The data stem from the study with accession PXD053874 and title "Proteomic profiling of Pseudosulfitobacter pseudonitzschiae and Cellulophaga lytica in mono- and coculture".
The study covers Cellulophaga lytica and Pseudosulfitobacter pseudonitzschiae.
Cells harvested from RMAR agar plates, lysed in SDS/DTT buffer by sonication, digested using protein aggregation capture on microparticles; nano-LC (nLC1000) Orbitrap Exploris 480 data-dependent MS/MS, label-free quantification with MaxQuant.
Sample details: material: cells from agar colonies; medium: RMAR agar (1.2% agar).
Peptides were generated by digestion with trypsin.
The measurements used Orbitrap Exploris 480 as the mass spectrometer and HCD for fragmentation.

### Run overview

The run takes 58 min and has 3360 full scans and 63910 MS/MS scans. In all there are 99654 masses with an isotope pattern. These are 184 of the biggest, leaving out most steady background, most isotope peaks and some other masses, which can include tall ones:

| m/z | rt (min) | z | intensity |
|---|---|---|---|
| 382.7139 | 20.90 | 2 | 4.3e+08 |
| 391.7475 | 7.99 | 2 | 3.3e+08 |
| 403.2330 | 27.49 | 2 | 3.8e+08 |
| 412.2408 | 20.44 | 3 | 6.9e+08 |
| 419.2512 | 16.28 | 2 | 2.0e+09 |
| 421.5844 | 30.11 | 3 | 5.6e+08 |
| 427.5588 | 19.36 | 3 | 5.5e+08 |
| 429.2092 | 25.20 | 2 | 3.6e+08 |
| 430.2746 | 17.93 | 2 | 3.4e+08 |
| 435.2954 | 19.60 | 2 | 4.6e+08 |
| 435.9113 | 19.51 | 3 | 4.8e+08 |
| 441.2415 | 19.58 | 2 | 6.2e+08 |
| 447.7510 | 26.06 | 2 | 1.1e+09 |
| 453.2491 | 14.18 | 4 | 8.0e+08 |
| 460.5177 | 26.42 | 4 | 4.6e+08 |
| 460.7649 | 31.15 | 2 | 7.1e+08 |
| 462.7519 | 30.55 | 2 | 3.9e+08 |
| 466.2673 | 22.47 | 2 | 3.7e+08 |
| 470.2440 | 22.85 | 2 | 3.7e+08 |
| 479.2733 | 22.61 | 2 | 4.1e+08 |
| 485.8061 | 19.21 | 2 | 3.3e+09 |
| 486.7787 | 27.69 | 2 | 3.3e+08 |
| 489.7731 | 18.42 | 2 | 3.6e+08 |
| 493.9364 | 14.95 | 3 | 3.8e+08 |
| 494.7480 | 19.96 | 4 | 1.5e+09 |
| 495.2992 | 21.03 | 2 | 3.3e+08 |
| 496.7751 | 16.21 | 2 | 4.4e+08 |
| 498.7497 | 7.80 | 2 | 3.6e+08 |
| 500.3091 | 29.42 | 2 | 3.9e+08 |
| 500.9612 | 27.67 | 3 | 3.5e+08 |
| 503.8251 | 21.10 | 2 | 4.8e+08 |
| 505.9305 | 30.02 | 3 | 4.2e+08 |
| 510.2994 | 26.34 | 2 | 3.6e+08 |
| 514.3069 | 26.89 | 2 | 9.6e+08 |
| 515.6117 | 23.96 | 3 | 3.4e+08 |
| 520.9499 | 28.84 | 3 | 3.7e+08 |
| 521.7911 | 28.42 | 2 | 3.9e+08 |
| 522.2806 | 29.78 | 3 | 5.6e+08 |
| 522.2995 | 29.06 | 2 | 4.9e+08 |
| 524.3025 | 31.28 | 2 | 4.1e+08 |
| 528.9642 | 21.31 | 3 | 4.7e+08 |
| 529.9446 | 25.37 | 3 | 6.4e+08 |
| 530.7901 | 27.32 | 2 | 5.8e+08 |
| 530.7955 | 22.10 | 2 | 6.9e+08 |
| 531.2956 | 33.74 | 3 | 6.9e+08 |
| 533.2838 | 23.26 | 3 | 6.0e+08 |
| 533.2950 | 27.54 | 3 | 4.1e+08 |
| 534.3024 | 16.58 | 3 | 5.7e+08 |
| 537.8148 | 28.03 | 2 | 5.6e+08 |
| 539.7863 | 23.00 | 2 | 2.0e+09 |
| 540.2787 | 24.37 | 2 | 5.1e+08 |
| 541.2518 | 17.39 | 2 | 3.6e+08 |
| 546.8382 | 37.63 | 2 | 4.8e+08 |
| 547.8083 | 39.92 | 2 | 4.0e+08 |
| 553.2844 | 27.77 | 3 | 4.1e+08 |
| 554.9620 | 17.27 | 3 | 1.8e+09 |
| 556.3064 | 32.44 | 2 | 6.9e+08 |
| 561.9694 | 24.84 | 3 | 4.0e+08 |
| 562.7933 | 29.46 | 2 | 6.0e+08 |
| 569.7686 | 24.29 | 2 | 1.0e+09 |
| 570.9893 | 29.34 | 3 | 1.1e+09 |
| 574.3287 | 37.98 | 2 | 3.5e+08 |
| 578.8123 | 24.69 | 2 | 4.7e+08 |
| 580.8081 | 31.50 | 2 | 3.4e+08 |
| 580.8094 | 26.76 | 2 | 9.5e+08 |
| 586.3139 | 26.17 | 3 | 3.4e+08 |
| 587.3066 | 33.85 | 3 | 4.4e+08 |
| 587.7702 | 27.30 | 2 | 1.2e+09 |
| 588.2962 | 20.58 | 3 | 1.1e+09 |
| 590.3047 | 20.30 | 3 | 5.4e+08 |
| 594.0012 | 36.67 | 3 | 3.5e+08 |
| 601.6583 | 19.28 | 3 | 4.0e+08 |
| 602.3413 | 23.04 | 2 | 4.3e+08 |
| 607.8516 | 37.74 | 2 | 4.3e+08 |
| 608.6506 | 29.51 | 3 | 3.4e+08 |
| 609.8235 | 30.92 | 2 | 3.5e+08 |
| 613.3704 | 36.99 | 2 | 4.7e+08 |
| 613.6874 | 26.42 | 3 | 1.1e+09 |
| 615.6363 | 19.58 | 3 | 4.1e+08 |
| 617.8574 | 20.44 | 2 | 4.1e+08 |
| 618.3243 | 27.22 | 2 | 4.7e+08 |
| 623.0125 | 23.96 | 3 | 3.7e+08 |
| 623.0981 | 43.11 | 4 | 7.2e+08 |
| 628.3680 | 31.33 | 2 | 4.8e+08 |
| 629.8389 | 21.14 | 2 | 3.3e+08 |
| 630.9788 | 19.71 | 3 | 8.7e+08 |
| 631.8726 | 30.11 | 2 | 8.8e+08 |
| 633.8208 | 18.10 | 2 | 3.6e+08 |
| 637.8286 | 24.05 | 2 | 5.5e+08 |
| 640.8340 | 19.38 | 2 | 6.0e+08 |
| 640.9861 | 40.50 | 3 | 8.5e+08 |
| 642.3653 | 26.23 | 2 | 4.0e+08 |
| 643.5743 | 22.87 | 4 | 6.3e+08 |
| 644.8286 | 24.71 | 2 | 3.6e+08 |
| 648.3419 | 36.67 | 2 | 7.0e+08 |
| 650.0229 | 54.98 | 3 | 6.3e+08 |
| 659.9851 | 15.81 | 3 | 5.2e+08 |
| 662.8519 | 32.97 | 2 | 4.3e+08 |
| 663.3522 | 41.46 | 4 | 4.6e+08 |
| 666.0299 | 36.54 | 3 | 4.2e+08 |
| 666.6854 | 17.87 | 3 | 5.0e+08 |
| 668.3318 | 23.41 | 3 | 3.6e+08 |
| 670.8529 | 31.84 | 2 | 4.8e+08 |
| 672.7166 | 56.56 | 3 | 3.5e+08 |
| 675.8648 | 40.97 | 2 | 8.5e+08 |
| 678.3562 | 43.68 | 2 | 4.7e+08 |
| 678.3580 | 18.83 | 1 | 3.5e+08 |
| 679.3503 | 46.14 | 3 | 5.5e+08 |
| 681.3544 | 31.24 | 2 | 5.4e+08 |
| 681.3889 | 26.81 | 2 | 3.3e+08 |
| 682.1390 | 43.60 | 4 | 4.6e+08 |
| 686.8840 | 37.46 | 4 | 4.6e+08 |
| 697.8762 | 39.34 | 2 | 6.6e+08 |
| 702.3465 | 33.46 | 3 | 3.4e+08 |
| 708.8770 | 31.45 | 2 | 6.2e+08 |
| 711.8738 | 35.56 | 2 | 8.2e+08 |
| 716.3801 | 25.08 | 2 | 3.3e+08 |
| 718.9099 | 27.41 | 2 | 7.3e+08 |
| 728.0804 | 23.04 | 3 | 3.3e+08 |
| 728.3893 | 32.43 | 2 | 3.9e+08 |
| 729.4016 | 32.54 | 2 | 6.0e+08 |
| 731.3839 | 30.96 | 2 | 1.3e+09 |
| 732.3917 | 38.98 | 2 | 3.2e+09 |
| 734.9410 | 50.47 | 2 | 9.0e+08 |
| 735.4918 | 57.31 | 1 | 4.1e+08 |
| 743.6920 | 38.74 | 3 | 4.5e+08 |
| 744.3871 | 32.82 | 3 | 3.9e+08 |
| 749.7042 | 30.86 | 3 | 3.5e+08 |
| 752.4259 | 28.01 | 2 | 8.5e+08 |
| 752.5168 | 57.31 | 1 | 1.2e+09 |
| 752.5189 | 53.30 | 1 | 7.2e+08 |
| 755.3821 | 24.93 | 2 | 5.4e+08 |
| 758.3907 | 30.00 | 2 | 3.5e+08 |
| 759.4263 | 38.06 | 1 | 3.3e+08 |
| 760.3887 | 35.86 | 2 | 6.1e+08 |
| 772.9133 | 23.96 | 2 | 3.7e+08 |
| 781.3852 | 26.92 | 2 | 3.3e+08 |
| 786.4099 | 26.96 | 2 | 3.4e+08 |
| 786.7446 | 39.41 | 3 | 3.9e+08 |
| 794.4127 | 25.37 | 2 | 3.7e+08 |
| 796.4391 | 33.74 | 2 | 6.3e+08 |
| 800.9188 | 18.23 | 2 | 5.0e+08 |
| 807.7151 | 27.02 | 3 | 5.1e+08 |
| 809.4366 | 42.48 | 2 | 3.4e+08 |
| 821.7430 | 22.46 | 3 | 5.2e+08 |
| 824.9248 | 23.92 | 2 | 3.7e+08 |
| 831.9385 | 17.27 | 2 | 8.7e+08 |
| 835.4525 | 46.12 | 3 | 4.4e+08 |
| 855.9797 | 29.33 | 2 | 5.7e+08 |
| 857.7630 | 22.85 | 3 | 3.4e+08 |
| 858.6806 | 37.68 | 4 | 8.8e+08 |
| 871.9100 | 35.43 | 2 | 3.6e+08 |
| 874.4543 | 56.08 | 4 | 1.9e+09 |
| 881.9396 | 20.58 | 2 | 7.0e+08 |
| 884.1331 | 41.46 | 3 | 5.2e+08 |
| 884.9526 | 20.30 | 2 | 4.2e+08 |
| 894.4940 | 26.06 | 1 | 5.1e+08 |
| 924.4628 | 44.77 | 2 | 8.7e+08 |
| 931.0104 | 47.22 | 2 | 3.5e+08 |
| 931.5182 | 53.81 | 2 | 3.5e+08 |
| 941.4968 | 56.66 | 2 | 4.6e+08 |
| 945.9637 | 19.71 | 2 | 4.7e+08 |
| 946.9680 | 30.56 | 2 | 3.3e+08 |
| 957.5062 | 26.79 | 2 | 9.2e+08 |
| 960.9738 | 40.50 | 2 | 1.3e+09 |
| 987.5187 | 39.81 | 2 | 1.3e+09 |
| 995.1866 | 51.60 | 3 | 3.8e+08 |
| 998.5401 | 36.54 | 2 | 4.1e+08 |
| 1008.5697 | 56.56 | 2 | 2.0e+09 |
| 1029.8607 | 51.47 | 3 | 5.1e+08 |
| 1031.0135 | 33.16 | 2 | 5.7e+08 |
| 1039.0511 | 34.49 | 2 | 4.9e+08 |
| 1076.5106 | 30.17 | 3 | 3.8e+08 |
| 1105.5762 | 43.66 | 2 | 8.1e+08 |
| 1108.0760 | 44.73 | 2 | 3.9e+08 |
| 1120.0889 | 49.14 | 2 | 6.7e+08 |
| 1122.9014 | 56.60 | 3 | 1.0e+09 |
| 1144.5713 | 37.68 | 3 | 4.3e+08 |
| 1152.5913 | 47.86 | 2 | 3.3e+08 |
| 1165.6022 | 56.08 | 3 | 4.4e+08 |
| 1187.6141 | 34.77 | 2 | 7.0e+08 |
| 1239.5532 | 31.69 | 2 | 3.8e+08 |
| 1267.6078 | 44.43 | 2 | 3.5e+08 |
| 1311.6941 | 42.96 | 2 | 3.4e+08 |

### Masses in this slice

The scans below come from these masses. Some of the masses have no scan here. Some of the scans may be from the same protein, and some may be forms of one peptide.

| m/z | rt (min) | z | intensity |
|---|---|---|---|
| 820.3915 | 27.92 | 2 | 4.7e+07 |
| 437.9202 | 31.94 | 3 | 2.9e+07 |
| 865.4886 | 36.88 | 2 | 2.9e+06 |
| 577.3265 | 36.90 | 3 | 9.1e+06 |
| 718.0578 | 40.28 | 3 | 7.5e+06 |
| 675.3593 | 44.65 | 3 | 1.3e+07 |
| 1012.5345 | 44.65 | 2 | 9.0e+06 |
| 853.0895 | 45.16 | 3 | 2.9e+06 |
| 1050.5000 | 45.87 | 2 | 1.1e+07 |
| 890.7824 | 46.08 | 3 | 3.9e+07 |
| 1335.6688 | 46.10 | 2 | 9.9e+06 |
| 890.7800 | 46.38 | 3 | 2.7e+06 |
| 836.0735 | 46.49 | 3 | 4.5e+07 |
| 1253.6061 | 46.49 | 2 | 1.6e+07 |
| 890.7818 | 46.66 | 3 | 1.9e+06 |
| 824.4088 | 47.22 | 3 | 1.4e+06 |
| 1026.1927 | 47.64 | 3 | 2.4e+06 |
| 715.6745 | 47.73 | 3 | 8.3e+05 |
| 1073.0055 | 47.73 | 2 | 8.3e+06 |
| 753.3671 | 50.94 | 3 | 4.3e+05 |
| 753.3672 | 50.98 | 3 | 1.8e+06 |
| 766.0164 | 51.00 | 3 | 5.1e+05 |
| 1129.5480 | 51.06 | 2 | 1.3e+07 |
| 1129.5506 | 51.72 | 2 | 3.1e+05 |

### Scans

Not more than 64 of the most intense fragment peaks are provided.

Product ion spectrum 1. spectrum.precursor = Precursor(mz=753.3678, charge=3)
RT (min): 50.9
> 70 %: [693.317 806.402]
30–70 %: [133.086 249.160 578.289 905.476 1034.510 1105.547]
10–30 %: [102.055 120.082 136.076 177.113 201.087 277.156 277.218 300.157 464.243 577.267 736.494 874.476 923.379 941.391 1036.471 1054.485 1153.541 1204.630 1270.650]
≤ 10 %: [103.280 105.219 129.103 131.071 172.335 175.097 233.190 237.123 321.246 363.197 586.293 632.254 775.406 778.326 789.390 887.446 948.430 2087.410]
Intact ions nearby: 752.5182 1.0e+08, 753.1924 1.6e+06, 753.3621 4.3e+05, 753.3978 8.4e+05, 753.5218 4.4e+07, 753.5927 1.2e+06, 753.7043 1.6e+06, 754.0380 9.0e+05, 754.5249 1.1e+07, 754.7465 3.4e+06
Putative IDs:
1) LYFGDDETLVAEVIDNTTSR, 0.99
From: S-adenosylmethionine:tRNA ribosyltransferase-isomerase (queA, F0RDQ5)
Marked peaks:
- y7, 806.402
- y6, 693.317
- y10, 1105.547
- y9, 1034.510
- y5, 578.289
- a2, 249.160
- y8, 905.476
- b9, 1054.485
- b2, 277.156
- internal-AE, 201.087
- b8-H2O, 923.379
- b8, 941.391
- E immonium, 102.055
- Y immonium, 136.076
- F immonium, 120.082
- y4, 464.243
- b9-H2O, 1036.471
- y11, 1204.630
- internal-VAE, 300.157
- b10, 1153.541
- y8-H2O, 887.446
- y3, 363.197

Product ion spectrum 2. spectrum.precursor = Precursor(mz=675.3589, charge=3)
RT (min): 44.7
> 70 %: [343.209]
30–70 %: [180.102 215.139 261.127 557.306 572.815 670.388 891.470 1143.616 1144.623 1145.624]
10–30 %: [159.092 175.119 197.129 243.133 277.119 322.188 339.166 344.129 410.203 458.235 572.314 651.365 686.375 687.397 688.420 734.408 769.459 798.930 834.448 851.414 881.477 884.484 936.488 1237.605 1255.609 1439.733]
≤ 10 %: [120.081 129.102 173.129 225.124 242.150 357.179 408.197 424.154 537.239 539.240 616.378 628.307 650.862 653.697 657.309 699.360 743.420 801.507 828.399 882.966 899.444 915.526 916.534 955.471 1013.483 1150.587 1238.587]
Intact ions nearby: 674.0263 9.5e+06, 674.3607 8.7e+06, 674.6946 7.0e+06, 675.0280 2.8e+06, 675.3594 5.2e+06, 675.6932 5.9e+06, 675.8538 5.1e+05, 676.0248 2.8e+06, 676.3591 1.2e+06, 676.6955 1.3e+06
Putative IDs:
1) ELNAEQRLWDVLVDPAR, 0.99
From: S-adenosylmethionine:tRNA ribosyltransferase-isomerase (queA, F0RDQ5)
Marked peaks:
- y3, 343.209
- y15++, 891.470
- y6, 670.388
- y5, 557.306
- a2, 215.139
- y14++, 834.448
- y8, 884.484
- y13++, 798.930
- b3-H2O, 339.166
- y7, 769.459
- y4, 458.235
- b10-H2O, 1237.605
- y12++, 734.408
- W immonium, 159.092
- b8-H2O, 936.488
- y1, 175.119
- b4-H2O, 410.203
- b2, 243.133
- b10, 1255.609
- b3, 357.179
- b10-NH3, 1238.587
- b2-H2O, 225.124
- b10++, 628.307
Looks chimeric with: IM[Oxidation]FEIAGVPMDIAKEALR, 3+, precursor 674.03. Ions: b2 261.127, b3 408.197, b4 537.239, y5 616.378, y8 915.526, y10 1143.616

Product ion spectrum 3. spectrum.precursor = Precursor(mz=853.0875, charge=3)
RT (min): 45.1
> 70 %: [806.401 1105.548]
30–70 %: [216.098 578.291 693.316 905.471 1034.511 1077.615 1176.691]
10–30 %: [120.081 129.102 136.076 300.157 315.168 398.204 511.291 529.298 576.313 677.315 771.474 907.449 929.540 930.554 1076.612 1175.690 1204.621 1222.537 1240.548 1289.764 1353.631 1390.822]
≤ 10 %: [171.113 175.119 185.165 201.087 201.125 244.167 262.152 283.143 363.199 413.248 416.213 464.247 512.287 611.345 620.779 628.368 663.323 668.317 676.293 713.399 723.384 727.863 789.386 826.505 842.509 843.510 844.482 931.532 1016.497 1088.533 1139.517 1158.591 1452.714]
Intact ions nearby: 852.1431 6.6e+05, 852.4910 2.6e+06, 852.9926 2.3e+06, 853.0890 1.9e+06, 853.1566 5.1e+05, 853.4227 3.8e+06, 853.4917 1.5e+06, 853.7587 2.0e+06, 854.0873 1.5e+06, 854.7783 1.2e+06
Compared with scan 1, the neutral mass is about 299.16 Da heavier. Recurring here: that scan's y4, y5, y6, y7, y8, y9, y10 and y11. Shifted by that mass: that scan's b2 to 576.313 (b5 here), b8 to 1240.548 (b11 here), b9 to 1353.631 (b12 here), b10 to 1452.714 (b13 here).
Putative IDs:
1) GNKLYFGDDETLVAEVIDNTTSR, 0.99
From: S-adenosylmethionine:tRNA ribosyltransferase-isomerase (queA, F0RDQ5)
Marked peaks:
- y7, 806.401
- y10, 1105.548
- y6, 693.316
- y9, 1034.511
- y8, 905.471
- y5, 578.291
- internal-NT, 216.098
- y11, 1204.621
- F immonium, 120.081
- b12, 1353.631
- b11, 1240.548
- internal-VAE, 300.157
- Y immonium, 136.076
- b5, 576.313
- b12++, 677.315
- b11-H2O, 1222.537
- b4, 413.248
- y4, 464.247
- internal-AE, 201.087
- y10-NH3, 1088.533
- b6, 723.384
- y9-H2O, 1016.497
- b3-NH3, 283.143
- b13, 1452.714
- y6-NH3, 676.293
- b12-H2O++, 668.317
- y3, 363.199
- internal-VA, 171.113
- y1, 175.119
- y2, 262.152
- b11++, 620.779

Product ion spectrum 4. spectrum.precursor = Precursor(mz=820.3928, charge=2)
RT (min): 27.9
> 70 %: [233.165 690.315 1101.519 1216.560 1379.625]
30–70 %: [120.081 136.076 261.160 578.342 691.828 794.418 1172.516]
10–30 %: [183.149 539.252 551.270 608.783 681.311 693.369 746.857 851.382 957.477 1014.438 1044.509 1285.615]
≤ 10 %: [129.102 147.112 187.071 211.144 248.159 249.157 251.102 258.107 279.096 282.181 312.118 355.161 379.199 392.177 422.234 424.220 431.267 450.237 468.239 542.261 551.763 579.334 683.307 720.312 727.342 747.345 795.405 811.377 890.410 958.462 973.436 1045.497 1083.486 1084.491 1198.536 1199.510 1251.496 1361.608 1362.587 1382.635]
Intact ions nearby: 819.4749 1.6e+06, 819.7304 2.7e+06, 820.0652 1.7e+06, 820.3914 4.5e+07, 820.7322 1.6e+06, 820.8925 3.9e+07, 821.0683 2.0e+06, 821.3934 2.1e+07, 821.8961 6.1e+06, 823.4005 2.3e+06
Putative IDs:
1) FLYDGSYTDFRQK, 0.99
From: S-adenosylmethionine:tRNA ribosyltransferase-isomerase (queA, F0RDQ5)
Marked peaks:
- y9, 1101.519
- a2, 233.165
- y11++, 690.315
- y11, 1379.625
- y10, 1216.560
- b2, 261.160
- y4, 578.342
- F immonium, 120.081
- y6, 794.418
- Y immonium, 136.076
- y7, 957.477
- y9++, 551.270
- y8, 1044.509
- y12++, 746.857
- y10++, 608.783
- y5, 693.369
- y11-H2O++, 681.311
- b4, 539.252
- prec-H2O++, 811.377
- y11-H2O, 1361.608
- internal-YD, 279.096
- y3, 431.267
- y10-H2O, 1198.536
- y11-NH3, 1362.587
- b3, 424.220
- b12++, 747.345
- y1-H2O, 129.102
- b6, 683.307
- y1, 147.112
- internal-SY, 251.102
- y9-H2O++, 542.261

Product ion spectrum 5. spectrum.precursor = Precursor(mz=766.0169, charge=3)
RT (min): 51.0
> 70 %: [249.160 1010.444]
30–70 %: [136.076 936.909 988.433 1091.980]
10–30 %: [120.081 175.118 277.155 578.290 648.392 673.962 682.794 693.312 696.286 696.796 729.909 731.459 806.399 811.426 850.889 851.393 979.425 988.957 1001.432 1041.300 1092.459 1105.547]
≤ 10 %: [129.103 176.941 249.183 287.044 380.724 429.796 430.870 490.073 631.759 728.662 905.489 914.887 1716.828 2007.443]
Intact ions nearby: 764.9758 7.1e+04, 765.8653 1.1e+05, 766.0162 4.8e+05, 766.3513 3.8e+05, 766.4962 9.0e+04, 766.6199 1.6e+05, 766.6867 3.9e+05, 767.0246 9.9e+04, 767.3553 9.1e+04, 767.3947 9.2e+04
Putative IDs:
1) LYFGDDETLVAEVIDNTTSR, carrying a calcium ion in place of two protons (+37.947 Da) at an undetermined site, 0.40
From: S-adenosylmethionine:tRNA ribosyltransferase-isomerase (queA, F0RDQ5), if the peptide is right
Marked peaks:
- y18++, 1010.444
- a2, 249.160
- Y immonium, 136.076
- y17++, 936.909
- y19++, 1091.980
- b2, 277.155
- y18+++, 673.962
- y7, 806.399
- y18-H2O++, 1001.432
- y6, 693.312
- y10, 1105.547
- y5, 578.290
- y15++ isotope, 851.393
- F immonium, 120.081
- y1, 175.118
- y15++, 850.889

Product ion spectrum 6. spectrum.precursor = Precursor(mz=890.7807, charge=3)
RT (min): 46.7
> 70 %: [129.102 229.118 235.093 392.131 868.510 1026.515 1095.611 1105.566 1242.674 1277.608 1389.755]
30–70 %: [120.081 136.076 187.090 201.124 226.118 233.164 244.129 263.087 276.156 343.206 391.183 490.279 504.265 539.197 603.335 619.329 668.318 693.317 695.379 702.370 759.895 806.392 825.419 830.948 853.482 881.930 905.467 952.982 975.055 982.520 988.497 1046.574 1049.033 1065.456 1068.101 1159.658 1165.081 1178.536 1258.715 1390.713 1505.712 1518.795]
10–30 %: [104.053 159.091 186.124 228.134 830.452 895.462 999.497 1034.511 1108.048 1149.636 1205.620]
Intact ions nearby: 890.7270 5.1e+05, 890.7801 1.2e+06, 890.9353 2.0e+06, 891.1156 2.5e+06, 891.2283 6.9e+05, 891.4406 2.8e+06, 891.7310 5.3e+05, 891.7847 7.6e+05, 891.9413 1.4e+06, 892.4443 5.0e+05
Putative IDs:
1) DLINYFDEGDVMVLNNTKVFPAR, 0.99
From: S-adenosylmethionine:tRNA ribosyltransferase-isomerase (queA, F0RDQ5)
Marked peaks:
- y18++, 1026.515
- b2, 229.118
- y12, 1389.755
- a2, 201.124
- F immonium, 120.081
- y10, 1159.658
- y4, 490.279
- Y immonium, 136.076
- y17++, 952.982
- y20++, 1165.081
- y12++, 695.379
- y9, 1046.574
- y15++, 830.948
- y11, 1258.715
- y3, 343.206
- y16++, 895.462
- y19++, 1108.048
- M immonium, 104.053
Looks chimeric with: MMEFFIEHLVLDKE, 2+, precursor 890.94. Ions: b2 263.087, y2 276.156, y3 391.183, b3 392.131, y4 504.265, b4 539.197, y5 603.335, y7 853.482, y8 982.520, b8 1065.456, y9 1095.611, b9 1178.536, y10 1242.674, b10 1277.608, b12 1505.712

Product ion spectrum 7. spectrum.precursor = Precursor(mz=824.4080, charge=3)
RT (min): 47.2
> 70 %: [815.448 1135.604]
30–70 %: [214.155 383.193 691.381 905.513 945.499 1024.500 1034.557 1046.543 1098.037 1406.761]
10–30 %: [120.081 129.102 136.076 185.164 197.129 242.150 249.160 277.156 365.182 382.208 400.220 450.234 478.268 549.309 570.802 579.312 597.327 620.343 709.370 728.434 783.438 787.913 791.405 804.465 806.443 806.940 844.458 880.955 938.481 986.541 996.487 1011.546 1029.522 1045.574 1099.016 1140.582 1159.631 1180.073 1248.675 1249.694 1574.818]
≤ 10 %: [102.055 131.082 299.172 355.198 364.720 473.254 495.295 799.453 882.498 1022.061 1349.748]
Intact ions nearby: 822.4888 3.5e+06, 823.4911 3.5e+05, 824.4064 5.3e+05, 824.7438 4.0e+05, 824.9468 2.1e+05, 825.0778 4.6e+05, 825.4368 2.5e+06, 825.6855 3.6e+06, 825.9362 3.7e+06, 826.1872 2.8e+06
Putative IDs:
1) LYFGDDETLVAEVIDNTTSRGR, 0.90
From: S-adenosylmethionine:tRNA ribosyltransferase-isomerase (queA, F0RDQ5)
Marked peaks:
- y20++, 1098.037
- y19++, 1024.500
- a2, 249.160
- Y immonium, 136.076
- b2, 277.156
- F immonium, 120.081
- y17++, 938.481
- y16++, 880.955
- y13++, 709.370
- y7, 791.405
- E immonium, 102.055
Looks chimeric with: LAKNLNEVEEIAGNIIGMNLITPQTSAEGKK, 4+, precursor 824.70. Ions: b7 783.438, y9 945.499, b9 1011.546, y10 1046.543, y11 1159.631, y15 1574.818

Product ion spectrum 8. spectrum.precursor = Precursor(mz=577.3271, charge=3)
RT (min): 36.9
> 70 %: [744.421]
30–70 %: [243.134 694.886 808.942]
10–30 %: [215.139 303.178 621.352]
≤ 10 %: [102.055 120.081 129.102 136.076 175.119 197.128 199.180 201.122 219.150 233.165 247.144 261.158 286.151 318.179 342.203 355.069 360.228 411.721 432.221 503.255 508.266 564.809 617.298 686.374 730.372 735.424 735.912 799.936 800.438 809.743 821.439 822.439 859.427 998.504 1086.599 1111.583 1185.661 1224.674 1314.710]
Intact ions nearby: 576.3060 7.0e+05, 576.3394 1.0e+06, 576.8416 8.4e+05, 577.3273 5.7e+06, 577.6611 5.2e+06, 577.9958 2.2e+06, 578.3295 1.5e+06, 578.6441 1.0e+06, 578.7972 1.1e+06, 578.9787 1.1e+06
Putative IDs:
1) IEVFLLRELNAEQR, 0.99
From: S-adenosylmethionine:tRNA ribosyltransferase-isomerase (queA, F0RDQ5)
Marked peaks:
- y12++, 744.421
- y11++, 694.886
- y13++, 808.942
- b2, 243.134
- a2, 215.139
- y10++, 621.352
- y2, 303.178
- y9++, 564.809
- y13-H2O++ isotope, 800.438
- y13-H2O++, 799.936
- F immonium, 120.081
- y5, 617.298
- y1, 175.119
- b3, 342.203
- y8++, 508.266
- y7, 859.427
- E immonium, 102.055
- y12-NH3++, 735.912
- y4, 503.255
- y9-NH3, 1111.583
- internal-VF, 247.144
- internal-VF-CO, 219.150
- y11-NH3++, 686.374
- y8-NH3, 998.504
- y2-NH3, 286.151
- internal-FL, 261.158
- internal-VFL, 360.228
- internal-FL-CO, 233.165
- y10-NH3, 1224.674
- y3, 432.221

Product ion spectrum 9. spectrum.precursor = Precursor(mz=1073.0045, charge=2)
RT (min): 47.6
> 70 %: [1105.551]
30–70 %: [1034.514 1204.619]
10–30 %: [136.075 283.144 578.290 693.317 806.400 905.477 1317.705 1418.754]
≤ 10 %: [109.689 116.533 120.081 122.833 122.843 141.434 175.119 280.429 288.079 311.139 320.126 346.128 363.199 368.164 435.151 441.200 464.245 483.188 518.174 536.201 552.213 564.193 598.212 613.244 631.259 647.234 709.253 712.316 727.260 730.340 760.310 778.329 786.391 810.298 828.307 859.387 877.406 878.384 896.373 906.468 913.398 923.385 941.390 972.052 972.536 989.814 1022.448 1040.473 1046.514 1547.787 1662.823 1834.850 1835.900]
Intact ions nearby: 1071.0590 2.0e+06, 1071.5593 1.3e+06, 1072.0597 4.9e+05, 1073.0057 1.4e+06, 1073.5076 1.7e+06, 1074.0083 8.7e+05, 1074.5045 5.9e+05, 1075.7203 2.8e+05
Against scan 1, this peptide measures about 113.09 Da lighter. Shared peaks include scan 1's y4, y5, y6, y7, y8, y9, y10 and y11. Shifted by that mass: that scan's b8 to 828.307 (b7 here), b9 to 941.390 (b8 here).
Putative IDs:
1) YFGDDETLVAEVIDNTTSR, 0.99
From: S-adenosylmethionine:tRNA ribosyltransferase-isomerase (queA, F0RDQ5)
Marked peaks:
- y10, 1105.551
- y11, 1204.619
- y9, 1034.514
- y7, 806.400
- y12, 1317.705
- y8, 905.477
- y5, 578.290
- y6, 693.317
- a2, 283.144
- y13, 1418.754
- Y immonium, 136.075
- b8, 941.390
- b2, 311.139
- b8-H2O, 923.385
- b7-H2O, 810.298
- b4, 483.188
- F immonium, 120.081
- b7, 828.307
- b5, 598.212
- y3, 363.199
- y4, 464.245
- b9-H2O, 1022.448
- internal-FGDD, 435.151
- y1, 175.119
- a8, 913.398
- y14, 1547.787
- internal-FGD, 320.126
- y15, 1662.823
- b6-H2O, 709.253
- b3, 368.164
- b6, 727.260

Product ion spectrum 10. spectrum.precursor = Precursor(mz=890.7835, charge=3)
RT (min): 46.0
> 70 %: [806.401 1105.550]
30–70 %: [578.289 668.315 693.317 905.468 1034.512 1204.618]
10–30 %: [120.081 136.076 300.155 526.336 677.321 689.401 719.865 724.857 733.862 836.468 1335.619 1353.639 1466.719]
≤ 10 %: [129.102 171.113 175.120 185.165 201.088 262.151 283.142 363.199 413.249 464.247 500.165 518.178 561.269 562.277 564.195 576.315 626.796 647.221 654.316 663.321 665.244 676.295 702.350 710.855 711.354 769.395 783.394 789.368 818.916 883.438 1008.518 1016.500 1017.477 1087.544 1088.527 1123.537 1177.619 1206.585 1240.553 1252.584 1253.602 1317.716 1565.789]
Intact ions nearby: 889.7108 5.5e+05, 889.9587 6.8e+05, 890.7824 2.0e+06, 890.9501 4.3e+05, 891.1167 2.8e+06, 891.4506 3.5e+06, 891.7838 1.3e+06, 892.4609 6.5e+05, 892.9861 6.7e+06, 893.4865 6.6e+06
Compared with scan 3, this peptide measures about 113.09 Da heavier. The peaks in common include scan 3's y4, y5, y6, y7, y8, y9, y10 and y11. Moved by the same mass, divided by the ion's charge: that scan's b4 to 526.336 (b5 here), b5 to 689.401 (b6 here), b6 to 836.468 (b7 here), b11 to 1353.639 (b12 here), b11++ to 677.321 (b12++ here).
Putative IDs:
1) IGNKLYFGDDETLVAEVIDNTTSR, 0.99
From: S-adenosylmethionine:tRNA ribosyltransferase-isomerase (queA, F0RDQ5)
Marked peaks:
- y7, 806.401
- y10, 1105.550
- y9, 1034.512
- y6, 693.317
- y8, 905.468
- y11, 1204.618
- y5, 578.289
- b12-H2O++, 668.315
- b12++, 677.321
- b6, 689.401
- b12, 1353.639
- b5, 526.336
- b7, 836.468
- internal-VAE, 300.155
- b12-H2O, 1335.619
- F immonium, 120.081
- Y immonium, 136.076
- b13, 1466.719
- b13-H2O++, 724.857
- b13++, 733.862
- y4, 464.247
- internal-AE, 201.088
- b4, 413.249
- b10++, 562.277
- b14++, 783.394
- b11, 1252.584
- b11++, 626.796
- y3, 363.199
- b2, 171.113
- y9-H2O, 1016.500
- y10-NH3, 1088.527
- y7-NH3, 789.368
- b9, 1008.518
- b16++, 883.438
- b10, 1123.537
- y2, 262.151
- y9-NH3, 1017.477
- b14, 1565.789
- y1, 175.120
- b15++, 818.916
- y6-NH3, 676.295
- y5-NH3, 561.269
- y10-H2O, 1087.544

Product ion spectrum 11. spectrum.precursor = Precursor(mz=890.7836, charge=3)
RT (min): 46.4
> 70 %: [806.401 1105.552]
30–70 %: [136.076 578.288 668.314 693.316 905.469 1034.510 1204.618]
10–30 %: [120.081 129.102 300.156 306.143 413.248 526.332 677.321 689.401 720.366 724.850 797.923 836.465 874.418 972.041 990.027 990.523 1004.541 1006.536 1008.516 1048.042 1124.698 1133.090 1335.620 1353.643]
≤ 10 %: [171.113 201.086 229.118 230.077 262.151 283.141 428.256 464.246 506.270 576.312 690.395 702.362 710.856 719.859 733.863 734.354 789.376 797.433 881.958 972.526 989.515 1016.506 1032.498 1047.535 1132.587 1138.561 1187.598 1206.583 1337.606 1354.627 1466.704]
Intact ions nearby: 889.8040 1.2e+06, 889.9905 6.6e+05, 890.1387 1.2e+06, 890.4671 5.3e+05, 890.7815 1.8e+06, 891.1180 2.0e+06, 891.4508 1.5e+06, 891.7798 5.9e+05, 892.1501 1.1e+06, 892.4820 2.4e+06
Same precursor as scan 10 and at about the same time. Shared peaks include that scan's y4, y5, y6, y7, y8, y9, y10 and y11.
Putative IDs:
1) IGNKLYFGDDETLVAEVIDNTTSR, 0.99
From: S-adenosylmethionine:tRNA ribosyltransferase-isomerase (queA, F0RDQ5)
Marked peaks:
- y7, 806.401
- y10, 1105.552
- y6, 693.316
- y9, 1034.510
- y8, 905.469
- y5, 578.288
- y11, 1204.618
- b12-H2O++, 668.314
- Y immonium, 136.076
- b6, 689.401
- b12++, 677.321
- F immonium, 120.081
- b12, 1353.643
- b7, 836.465
- b12-H2O, 1335.620
- b5, 526.332
- b4, 413.248
- internal-VAE, 300.156
- b9, 1008.516
- b13-H2O++, 724.850
- b13, 1466.704
- b2, 171.113
- internal-EV, 229.118
- y9-H2O, 1016.506
- b18++, 989.515
- y4, 464.246
- y11-NH3, 1187.598
- b13++, 733.863
- internal-AE, 201.086
- y2, 262.151
- internal-DN, 230.077
- y7-NH3, 789.376

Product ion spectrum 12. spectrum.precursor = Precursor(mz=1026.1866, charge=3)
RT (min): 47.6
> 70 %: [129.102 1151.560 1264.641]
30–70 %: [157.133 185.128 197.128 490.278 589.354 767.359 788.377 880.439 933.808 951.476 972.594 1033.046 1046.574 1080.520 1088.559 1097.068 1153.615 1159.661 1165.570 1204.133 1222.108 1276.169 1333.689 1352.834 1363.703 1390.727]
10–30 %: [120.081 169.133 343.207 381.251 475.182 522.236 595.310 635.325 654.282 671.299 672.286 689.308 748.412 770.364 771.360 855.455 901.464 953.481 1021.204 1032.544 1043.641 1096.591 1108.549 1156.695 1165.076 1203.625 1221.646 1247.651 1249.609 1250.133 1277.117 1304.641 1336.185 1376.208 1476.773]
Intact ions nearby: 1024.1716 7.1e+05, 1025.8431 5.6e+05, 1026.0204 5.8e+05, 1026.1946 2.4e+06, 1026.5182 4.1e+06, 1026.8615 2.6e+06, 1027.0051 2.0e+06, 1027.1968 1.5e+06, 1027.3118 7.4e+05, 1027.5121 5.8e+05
Against scan 6, the neutral mass is about 406.22 Da heavier. Recurring here: scan 6's y3, y4, y9, y10 and y20++. Shifted by that mass: scan 6's b2 to 635.325 (b5 here).
Putative IDs:
1) MFKDLINYFDEGDVMVLNNTKVFPAR, 0.90
From: S-adenosylmethionine:tRNA ribosyltransferase-isomerase (queA, F0RDQ5)
Marked peaks:
- y24-H2O++, 1390.727
- y4, 490.278
- y10, 1159.661
- y5, 589.354
- y9, 1046.574
- b5, 635.325
- y3, 343.207
- b6, 748.412
- b4, 522.236
- F immonium, 120.081
- y20++, 1165.076

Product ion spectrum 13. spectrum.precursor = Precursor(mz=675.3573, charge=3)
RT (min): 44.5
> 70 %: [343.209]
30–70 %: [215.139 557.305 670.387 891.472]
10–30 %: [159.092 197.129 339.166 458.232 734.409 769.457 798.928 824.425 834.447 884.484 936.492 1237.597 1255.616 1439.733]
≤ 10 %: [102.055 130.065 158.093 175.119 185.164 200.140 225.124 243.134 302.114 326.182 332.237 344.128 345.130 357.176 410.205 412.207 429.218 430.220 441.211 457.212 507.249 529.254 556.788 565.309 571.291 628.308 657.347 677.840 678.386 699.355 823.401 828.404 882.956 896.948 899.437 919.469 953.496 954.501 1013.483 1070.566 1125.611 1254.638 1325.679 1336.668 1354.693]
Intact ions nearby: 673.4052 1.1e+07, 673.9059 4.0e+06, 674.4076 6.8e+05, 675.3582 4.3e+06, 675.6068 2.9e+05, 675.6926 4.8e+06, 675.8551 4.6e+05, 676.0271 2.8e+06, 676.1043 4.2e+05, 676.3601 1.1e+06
Same precursor as scan 2 and at about the same time. Recurring here: that scan's y5, y6, y7, y8, y12++, y13++, y14++ and y15++.
Putative IDs:
1) ELNAEQRLWDVLVDPAR, 0.99
From: S-adenosylmethionine:tRNA ribosyltransferase-isomerase (queA, F0RDQ5)
Marked peaks:
- y3, 343.209
- y15++, 891.472
- a2, 215.139
- y6, 670.387
- y5, 557.305
- y14++, 834.447
- y13++, 798.928
- y4, 458.232
- b3-H2O, 339.166
- y8, 884.484
- y12++, 734.409
- y7, 769.457
- b10-H2O, 1237.597
- W immonium, 159.092
- b10, 1255.616
- b8-H2O, 936.492
- b2, 243.134
- b2-H2O, 225.124
- b4-H2O, 410.205
- y9, 1070.566
- y1, 175.119
- b8, 954.501
- internal-WD, 302.114
- b11-H2O, 1336.668
- a1, 102.055
- y15-NH3++, 882.956
- b3, 357.176
- b10++, 628.308
- b7-H2O, 823.401
- y3-NH3, 326.182
- b7-H2O++, 412.207
- y1-NH3, 158.093
- b11++, 677.840
- y4-NH3, 441.211

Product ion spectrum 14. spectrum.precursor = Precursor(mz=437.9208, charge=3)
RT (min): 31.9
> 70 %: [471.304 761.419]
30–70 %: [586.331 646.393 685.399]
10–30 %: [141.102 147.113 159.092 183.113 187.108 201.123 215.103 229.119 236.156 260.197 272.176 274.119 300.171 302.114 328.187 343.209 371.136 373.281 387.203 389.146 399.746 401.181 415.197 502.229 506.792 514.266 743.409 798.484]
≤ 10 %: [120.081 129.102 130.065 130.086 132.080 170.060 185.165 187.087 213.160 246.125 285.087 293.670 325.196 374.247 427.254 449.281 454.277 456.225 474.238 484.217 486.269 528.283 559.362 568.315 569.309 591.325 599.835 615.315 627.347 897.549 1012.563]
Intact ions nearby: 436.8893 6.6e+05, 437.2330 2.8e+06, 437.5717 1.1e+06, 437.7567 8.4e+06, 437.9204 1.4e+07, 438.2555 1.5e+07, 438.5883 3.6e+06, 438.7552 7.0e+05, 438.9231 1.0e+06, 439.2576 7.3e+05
Putative IDs:
1) LWDVLVDPARK, 0.99
From: S-adenosylmethionine:tRNA ribosyltransferase-isomerase (queA, F0RDQ5)
Marked peaks:
- y4, 471.304
- y5, 586.331
- y6, 685.399
- y4++, 236.156
- y7, 798.484
- internal-DV, 215.103
- internal-DVL, 328.187
- W immonium, 159.092
- internal-WD, 302.114
- internal-DV-CO, 187.108
- b3, 415.197
- a2, 272.176
- y6++, 343.209
- internal-WD-CO, 274.119
- y1, 147.113
- a3, 387.203
- internal-WDV, 401.181
- b2, 300.171
- b4, 514.266
- y9++, 506.792
- y7++, 399.746
- internal-VL-CO, 185.165
- a4, 486.269
- y10++, 599.835
- y8, 897.549
- y1-H2O, 129.102
- b5, 627.347
- internal-VL, 213.160
- y3, 374.247
- y10-NH3++, 591.325
- y8++, 449.281
- y1-NH3, 130.086
- internal-DVLV, 427.254
- y4-NH3, 454.277
- y5++, 293.670
- y5-NH3, 569.309
- y5-H2O, 568.315
- internal-PAR, 325.196

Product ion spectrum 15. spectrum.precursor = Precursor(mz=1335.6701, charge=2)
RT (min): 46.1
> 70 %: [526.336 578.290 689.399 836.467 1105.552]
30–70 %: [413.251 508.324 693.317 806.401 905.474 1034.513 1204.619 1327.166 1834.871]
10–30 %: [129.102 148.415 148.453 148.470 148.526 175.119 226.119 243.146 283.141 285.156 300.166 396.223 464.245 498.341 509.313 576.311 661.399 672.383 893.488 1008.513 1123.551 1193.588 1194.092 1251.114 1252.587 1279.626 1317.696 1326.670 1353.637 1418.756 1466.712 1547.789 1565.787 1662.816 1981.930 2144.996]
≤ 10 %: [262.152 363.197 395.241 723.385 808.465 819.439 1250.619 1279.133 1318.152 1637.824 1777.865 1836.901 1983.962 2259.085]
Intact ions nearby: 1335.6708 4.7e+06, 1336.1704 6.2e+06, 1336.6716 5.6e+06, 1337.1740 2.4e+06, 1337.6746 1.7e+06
Same neutral mass as scan 10, at another charge and at about the same time. Shared peaks include scan 10's y4, y5, y6, y7, y8, y9, y10 and y11.
Putative IDs:
1) IGNKLYFGDDETLVAEVIDNTTSR, 0.99
From: S-adenosylmethionine:tRNA ribosyltransferase-isomerase (queA, F0RDQ5)
Marked peaks:
- b5, 526.336
- b6, 689.399
- y10, 1105.552
- y5, 578.290
- b7, 836.467
- prec-NH3++, 1327.166
- b4, 413.251
- b5-H2O, 508.324
- y7, 806.401
- y6, 693.317
- y11, 1204.619
- y17, 1834.871
- y8, 905.474
- y9, 1034.513
- y18, 1981.930
- prec-H2O++, 1326.670
- b9, 1008.513
- y21++ isotope, 1194.092
- y14, 1547.789
- y12, 1317.696
- y13, 1418.756
- b3, 285.156
- b5-NH3, 509.313
- y19, 2144.996
- y15, 1662.816
- b4-NH3, 396.223
- b10, 1123.551
- b14, 1565.787
- y23++ isotope, 1279.626
- internal-NK, 243.146
- y22++ isotope, 1251.114
- b13, 1466.712
- b8, 893.488
- b12, 1353.637
- b11, 1252.587
- a5, 498.341
- y1, 175.119
- y4, 464.245
- y21++, 1193.588
- internal-GNK, 300.166
- y3, 363.197
- b7-NH3, 819.439
- b4-H2O, 395.241
- y2, 262.152
- y16, 1777.865
- y23++, 1279.133
- y22++, 1250.619

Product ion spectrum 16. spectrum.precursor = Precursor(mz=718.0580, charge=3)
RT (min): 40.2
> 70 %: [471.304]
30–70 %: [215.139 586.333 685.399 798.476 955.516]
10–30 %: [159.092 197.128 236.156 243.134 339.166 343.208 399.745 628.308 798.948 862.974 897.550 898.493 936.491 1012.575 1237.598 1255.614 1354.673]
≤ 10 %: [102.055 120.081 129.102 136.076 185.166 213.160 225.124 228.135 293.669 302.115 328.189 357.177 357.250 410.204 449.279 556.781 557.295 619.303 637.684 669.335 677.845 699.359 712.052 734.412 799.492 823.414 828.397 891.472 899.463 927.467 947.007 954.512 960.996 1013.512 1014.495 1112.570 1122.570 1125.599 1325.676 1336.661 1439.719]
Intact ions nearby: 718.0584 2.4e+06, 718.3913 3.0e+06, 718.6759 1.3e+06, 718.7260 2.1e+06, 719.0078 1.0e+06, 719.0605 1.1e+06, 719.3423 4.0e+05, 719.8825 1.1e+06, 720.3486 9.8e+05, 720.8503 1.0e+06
Compared with scan 2, this peptide measures about 128.10 Da heavier. Shared peaks include scan 2's b2, b3, b10 and b10++. Moved by the same mass: that scan's y3 to 471.304 (y4 here), y4 to 586.333 (y5 here), y5 to 685.399 (y6 here), y6 to 798.476 (y7 here), y7 to 897.550 (y8 here).
Putative IDs:
1) ELNAEQRLWDVLVDPARK, 0.99
From: S-adenosylmethionine:tRNA ribosyltransferase-isomerase (queA, F0RDQ5)
Marked peaks:
- y4, 471.304
- y16++, 955.516
- y6, 685.399
- y7, 798.476
- a2, 215.139
- y5, 586.333
- y15++, 898.493
- b10, 1255.614
- b10++, 628.308
- y14++, 862.974
- b3-H2O, 339.166
- b10-H2O, 1237.598
- y9, 1012.575
- y6++, 343.208
- y7++, 399.745
- y8, 897.550
- y4++, 236.156
- b2, 243.134
- b8-H2O, 936.491
- W immonium, 159.092
- b11, 1354.673
- b11++, 677.845
- y1-H2O, 129.102
- b2-H2O, 225.124
- b11-H2O, 1336.661
- b8, 954.512
- a1, 102.055
- prec-H2O+++, 712.052
- b4-H2O, 410.204
- y16-NH3++, 947.007
- b7-H2O, 823.414
- b3, 357.177
- y8++, 449.279
- b11-NH3++, 669.335
- internal-WD, 302.115
- internal-DVL, 328.189
- b10-H2O++, 619.303
- internal-LN, 228.135
- y5++, 293.669
- internal-VL-CO, 185.166
- internal-VL, 213.160
- b9-H2O, 1122.570

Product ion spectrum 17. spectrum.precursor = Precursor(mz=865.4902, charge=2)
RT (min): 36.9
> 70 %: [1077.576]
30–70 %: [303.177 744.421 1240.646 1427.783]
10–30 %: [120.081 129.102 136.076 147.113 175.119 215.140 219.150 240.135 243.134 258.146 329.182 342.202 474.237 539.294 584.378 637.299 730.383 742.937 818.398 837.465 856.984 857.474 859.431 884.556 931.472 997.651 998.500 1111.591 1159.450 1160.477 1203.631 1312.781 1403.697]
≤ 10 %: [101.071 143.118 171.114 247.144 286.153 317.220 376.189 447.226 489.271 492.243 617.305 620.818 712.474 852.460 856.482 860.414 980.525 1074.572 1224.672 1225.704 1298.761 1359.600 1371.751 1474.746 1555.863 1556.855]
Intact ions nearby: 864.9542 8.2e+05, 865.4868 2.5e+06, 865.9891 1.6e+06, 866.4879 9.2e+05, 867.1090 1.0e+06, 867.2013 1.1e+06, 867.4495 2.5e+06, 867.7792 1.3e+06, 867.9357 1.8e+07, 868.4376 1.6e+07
The same neutral mass as scan 8, in a different charge state and at about the same time. The peaks in common include that scan's b2, b3, y1, y2, y5, y7 and y12++.
Putative IDs:
1) IEVFLLRELNAEQR, 0.90
From: S-adenosylmethionine:tRNA ribosyltransferase-isomerase (queA, F0RDQ5)
Marked peaks:
- y2, 303.177
- y12++, 744.421
- b12, 1427.783
- b2, 243.134
- y1, 175.119
- F immonium, 120.081
- y9-NH3, 1111.591
- y7, 859.431
- b3, 342.202
- a2, 215.140
- y8-NH3, 998.500
- y6, 730.383
- y2-NH3, 286.153
- y11-NH3, 1371.751
- y10-NH3, 1224.672
- y5, 617.305
- b13 isotope, 1556.855
- Q immonium, 101.071
- prec-H2O++, 856.482
- internal-EVF, 376.189
- b11, 1298.761
- b13, 1555.863
- b4, 489.271

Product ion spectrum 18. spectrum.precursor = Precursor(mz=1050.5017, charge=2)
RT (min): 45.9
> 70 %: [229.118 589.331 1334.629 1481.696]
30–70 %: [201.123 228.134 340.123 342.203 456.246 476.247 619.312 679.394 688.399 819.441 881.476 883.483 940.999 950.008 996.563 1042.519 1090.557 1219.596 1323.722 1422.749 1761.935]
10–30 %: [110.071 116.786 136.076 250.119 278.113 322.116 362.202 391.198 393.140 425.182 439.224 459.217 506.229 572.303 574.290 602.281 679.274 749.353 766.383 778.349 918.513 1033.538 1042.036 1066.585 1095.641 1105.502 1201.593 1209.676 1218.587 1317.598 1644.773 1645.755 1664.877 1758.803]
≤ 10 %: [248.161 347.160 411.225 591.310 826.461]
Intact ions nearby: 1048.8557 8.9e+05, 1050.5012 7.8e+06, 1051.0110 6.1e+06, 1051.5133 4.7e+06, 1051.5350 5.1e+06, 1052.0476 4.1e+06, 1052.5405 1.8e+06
Against scan 6, this peptide measures about 570.33 Da lighter. The peaks in common include that scan's b2. Shifted by that mass: scan 6's y9 to 476.247 (y4 here), y10 to 589.331 (y5 here), y11 to 688.399 (y6 here), y12 to 819.441 (y7 here).
Putative IDs:
1) DLINYFDEGDVMVLNNTK, 0.99
From: S-adenosylmethionine:tRNA ribosyltransferase-isomerase (queA, F0RDQ5)
Marked peaks:
- y13, 1481.696
- y5, 589.331
- y12, 1334.629
- b2, 229.118
- y7, 819.441
- y10, 1090.557
- y4, 476.247
- a2, 201.123
- b5, 619.312
- y6, 688.399
- b3, 342.203
- y11, 1219.596
- b4, 456.246
- internal-IN, 228.134
- y8, 918.513
- internal-NY-CO, 250.119
- y9, 1033.538
- y14, 1644.773
- internal-NY, 278.113
- y3, 362.202
- y15, 1758.803
- b4-NH3, 439.224
- y11-H2O, 1201.593
- internal-NYF, 425.182
- y4-NH3, 459.217
- y5-NH3, 572.303
- b5-NH3, 602.281
- internal-INY, 391.198
- y12-NH3, 1317.598
- b6-NH3, 749.353
- Y immonium, 136.076
- b6, 766.383
- y2, 248.161
- a5, 591.310
Looks chimeric with: SDHPNQVNNVLGFPFIFR, 2+, precursor 1051.04. Ions: y5 679.394, b7 778.349, y6 826.461, y7 883.483, y8 996.563, y9 1095.641, b10 1105.502, y10 1209.676, b11 1218.587, y11 1323.722

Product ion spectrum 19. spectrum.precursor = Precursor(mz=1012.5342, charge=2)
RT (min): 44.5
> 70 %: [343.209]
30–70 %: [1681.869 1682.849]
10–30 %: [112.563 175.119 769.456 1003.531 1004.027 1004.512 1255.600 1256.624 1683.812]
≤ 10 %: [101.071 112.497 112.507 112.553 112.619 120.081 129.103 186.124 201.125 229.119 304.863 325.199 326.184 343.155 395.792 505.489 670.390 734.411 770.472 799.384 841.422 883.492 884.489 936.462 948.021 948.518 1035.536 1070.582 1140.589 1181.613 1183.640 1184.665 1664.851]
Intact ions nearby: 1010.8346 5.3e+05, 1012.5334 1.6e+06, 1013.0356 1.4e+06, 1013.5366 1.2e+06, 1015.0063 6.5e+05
The same neutral mass as scan 2, at another charge and at about the same time. Shared peaks include scan 2's b10, y1, y3, y6, y7, y8 and y12++.
Putative IDs:
1) ELNAEQRLWDVLVDPAR, 0.99
From: S-adenosylmethionine:tRNA ribosyltransferase-isomerase (queA, F0RDQ5)
Marked peaks:
- y3, 343.209
- b14, 1681.869
- y7, 769.456
- prec-NH3++, 1004.027
- b10, 1255.600
- prec-H2O++, 1003.531
- y1, 175.119
- y12++, 734.411
- y3-NH3, 326.184
- y16++ isotope, 948.518
- y6, 670.390
- y9, 1070.582
- y10, 1183.640
- y16++, 948.021
- y8, 884.489
- b14-NH3, 1664.851
- b7, 841.422
- Q immonium, 101.071
- b9, 1140.589
- y3-H2O, 325.199

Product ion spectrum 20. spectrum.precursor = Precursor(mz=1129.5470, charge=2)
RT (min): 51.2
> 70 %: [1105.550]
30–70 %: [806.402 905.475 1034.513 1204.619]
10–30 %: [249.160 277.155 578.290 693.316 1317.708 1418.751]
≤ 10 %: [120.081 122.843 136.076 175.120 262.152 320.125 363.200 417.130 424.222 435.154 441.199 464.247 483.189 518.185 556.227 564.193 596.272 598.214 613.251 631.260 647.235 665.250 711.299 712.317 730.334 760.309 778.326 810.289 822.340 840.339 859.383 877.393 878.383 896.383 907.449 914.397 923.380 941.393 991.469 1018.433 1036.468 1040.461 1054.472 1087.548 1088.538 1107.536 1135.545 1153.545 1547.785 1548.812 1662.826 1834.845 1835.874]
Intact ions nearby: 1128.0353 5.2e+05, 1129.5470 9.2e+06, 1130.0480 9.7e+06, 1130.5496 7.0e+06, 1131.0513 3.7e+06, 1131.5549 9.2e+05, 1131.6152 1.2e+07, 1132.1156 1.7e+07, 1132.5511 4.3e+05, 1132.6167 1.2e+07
The same neutral mass as scan 1, at another charge and at about the same time. Shared peaks include scan 1's y4, y5, y6, y7, y8, y9, y10 and y11.
Putative IDs:
1) LYFGDDETLVAEVIDNTTSR, 0.99
From: S-adenosylmethionine:tRNA ribosyltransferase-isomerase (queA, F0RDQ5)
Marked peaks:
- y10, 1105.550
- y11, 1204.619
- y9, 1034.513
- y7, 806.402
- y8, 905.475
- y6, 693.316
- y12, 1317.708
- b2, 277.155
- y5, 578.290
- a2, 249.160
- y13, 1418.751
- internal-FGDD, 435.154
- b8, 941.393
- b9-H2O, 1036.468
- b8-H2O, 923.380
- Y immonium, 136.076
- y14, 1547.785
- y4, 464.247
- y17, 1834.845
- F immonium, 120.081
- b9, 1054.472
- b10, 1153.545
- internal-YFGD, 483.189
- y3, 363.200
- y15, 1662.826
- y1, 175.120
- y10-NH3, 1088.538
- internal-FGD, 320.125
- y10-H2O, 1087.548
- b5, 596.272
- y2, 262.152
- b10-H2O, 1135.545
- y18++, 991.469
- b7, 840.339
- b3, 424.222
- b6, 711.299
- b7-H2O, 822.340

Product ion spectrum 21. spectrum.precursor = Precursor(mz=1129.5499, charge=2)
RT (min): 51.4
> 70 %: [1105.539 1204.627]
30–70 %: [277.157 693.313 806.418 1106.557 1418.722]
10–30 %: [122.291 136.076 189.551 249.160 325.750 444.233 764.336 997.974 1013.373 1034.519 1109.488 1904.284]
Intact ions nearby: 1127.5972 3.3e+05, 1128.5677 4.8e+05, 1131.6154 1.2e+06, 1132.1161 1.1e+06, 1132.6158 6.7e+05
Same neutral mass as scan 1, at another charge and at about the same time. The peaks in common include that scan's b2, y6, y9, y10 and y11.
Putative IDs:
1) LYFGDDETLVAEVIDNTTSR, 0.90
From: S-adenosylmethionine:tRNA ribosyltransferase-isomerase (queA, F0RDQ5)
Marked peaks:
- y10, 1105.539
- y11, 1204.627
- y6, 693.313
- y13, 1418.722
- b2, 277.157
- y9, 1034.519
- a2, 249.160
- Y immonium, 136.076

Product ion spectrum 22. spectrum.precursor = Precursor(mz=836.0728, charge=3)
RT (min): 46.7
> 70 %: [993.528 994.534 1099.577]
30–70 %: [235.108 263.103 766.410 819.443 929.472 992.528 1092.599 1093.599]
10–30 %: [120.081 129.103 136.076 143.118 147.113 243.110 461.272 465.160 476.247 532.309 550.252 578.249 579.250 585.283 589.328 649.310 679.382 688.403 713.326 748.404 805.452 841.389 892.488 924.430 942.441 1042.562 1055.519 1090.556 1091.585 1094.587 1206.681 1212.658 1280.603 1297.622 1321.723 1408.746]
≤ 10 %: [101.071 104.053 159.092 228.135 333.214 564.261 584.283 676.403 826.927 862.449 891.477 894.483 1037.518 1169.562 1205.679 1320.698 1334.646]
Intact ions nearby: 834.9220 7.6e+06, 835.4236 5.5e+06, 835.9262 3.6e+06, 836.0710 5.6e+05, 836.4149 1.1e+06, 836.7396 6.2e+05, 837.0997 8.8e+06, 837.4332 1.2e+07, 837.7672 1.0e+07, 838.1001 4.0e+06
Relative to scan 18, the neutral mass is about 406.21 Da heavier. The peaks in common include scan 18's y4, y5, y6, y7, y10 and y12. Shifted by that mass: that scan's b3 to 748.404 (b6 here), b4 to 862.449 (b7 here).
Putative IDs:
1) MFKDLINYFDEGDVMVLNNTK, 0.90
From: S-adenosylmethionine:tRNA ribosyltransferase-isomerase (queA, F0RDQ5)
Marked peaks:
- y7, 819.443
- Y immonium, 136.076
- y5, 589.328
- F immonium, 120.081
- y6, 688.403
- y10, 1090.556
- y1-H2O, 129.103
- y4, 476.247
- b6, 748.404
- y1, 147.113
- y12, 1334.646
- b7, 862.449
- M immonium, 104.053

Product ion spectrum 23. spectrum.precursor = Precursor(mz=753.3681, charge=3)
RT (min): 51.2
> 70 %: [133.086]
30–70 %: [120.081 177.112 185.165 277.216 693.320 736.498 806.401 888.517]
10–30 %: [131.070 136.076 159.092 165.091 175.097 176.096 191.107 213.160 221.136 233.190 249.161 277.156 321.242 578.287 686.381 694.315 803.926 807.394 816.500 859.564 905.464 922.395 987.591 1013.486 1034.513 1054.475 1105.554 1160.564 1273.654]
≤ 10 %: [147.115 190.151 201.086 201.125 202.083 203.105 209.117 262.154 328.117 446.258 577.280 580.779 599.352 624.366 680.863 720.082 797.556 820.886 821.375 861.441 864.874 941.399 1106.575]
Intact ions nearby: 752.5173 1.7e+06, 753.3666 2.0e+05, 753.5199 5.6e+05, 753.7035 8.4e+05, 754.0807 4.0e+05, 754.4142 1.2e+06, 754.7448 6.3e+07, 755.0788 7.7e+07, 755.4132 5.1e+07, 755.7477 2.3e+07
Same precursor as scan 1 and at about the same time. Shared peaks include scan 1's b8, b9, y5, y6, y7, y8, y9 and y10.
Putative IDs:
1) LYFGDDETLVAEVIDNTTSR, 0.99
From: S-adenosylmethionine:tRNA ribosyltransferase-isomerase (queA, F0RDQ5)
Marked peaks:
- F immonium, 120.081
- y7, 806.401
- y6, 693.320
- y5, 578.287
- y8, 905.464
- y10, 1105.554
- a2, 249.161
- b2, 277.156
- Y immonium, 136.076
- y9, 1034.513
- b9, 1054.475
- b8, 941.399
- y2, 262.154

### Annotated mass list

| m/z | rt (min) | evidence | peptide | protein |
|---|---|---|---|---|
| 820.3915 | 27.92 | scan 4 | FLYDGSYTDFRQK | queA |
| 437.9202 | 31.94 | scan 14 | LWDVLVDPARK | queA |
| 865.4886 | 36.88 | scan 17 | IEVFLLRELNAEQR | queA |
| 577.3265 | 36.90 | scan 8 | IEVFLLRELNAEQR | queA |
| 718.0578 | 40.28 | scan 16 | ELNAEQRLWDVLVDPARK | queA |
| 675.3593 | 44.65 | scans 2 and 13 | ELNAEQRLWDVLVDPAR | queA |
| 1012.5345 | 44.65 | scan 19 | ELNAEQRLWDVLVDPAR | queA |
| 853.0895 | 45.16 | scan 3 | GNKLYFGDDETLVAEVIDNTTSR | queA |
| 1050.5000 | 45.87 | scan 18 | DLINYFDEGDVMVLNNTK | queA |
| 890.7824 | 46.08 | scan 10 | IGNKLYFGDDETLVAEVIDNTTSR | queA |
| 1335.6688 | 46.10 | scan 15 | IGNKLYFGDDETLVAEVIDNTTSR | queA |
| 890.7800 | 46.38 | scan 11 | IGNKLYFGDDETLVAEVIDNTTSR | queA |
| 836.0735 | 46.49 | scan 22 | MFKDLINYFDEGDVMVLNNTK | queA |
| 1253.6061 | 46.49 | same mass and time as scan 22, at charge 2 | MFKDLINYFDEGDVMVLNNTK | queA |
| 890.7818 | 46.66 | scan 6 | DLINYFDEGDVMVLNNTKVFPAR | queA |
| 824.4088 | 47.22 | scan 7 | LYFGDDETLVAEVIDNTTSRGR | queA |
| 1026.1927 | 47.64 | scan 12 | MFKDLINYFDEGDVMVLNNTKVFPAR | queA |
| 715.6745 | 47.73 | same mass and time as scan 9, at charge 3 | YFGDDETLVAEVIDNTTSR | queA |
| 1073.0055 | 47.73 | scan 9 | YFGDDETLVAEVIDNTTSR | queA |
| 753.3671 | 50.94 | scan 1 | LYFGDDETLVAEVIDNTTSR | queA |
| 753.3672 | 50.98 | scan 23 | LYFGDDETLVAEVIDNTTSR | queA |
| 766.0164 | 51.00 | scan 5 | LYFGDDETLVAEVIDNTTSR and a calcium ion in place of two protons (+37.947 Da), position not fixed by the fragments (only a guess) | queA, if the peptide is right |
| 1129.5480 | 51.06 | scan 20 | LYFGDDETLVAEVIDNTTSR | queA |
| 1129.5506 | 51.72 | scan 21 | LYFGDDETLVAEVIDNTTSR | queA |

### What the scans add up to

- Scans 1, 2, 3, 4, 6, 7, 8, 9, 10, 11, 12, 13, 14, 15, 16, 17, 18, 19, 20, 21, 22 and 23: 14 peptides of S-adenosylmethionine:tRNA ribosyltransferase-isomerase (queA, F0RDQ5). These scans cover residues 42-67, 79-103, 106-131 and 135-147 of its 349 residues. Scan 5 may belong here too.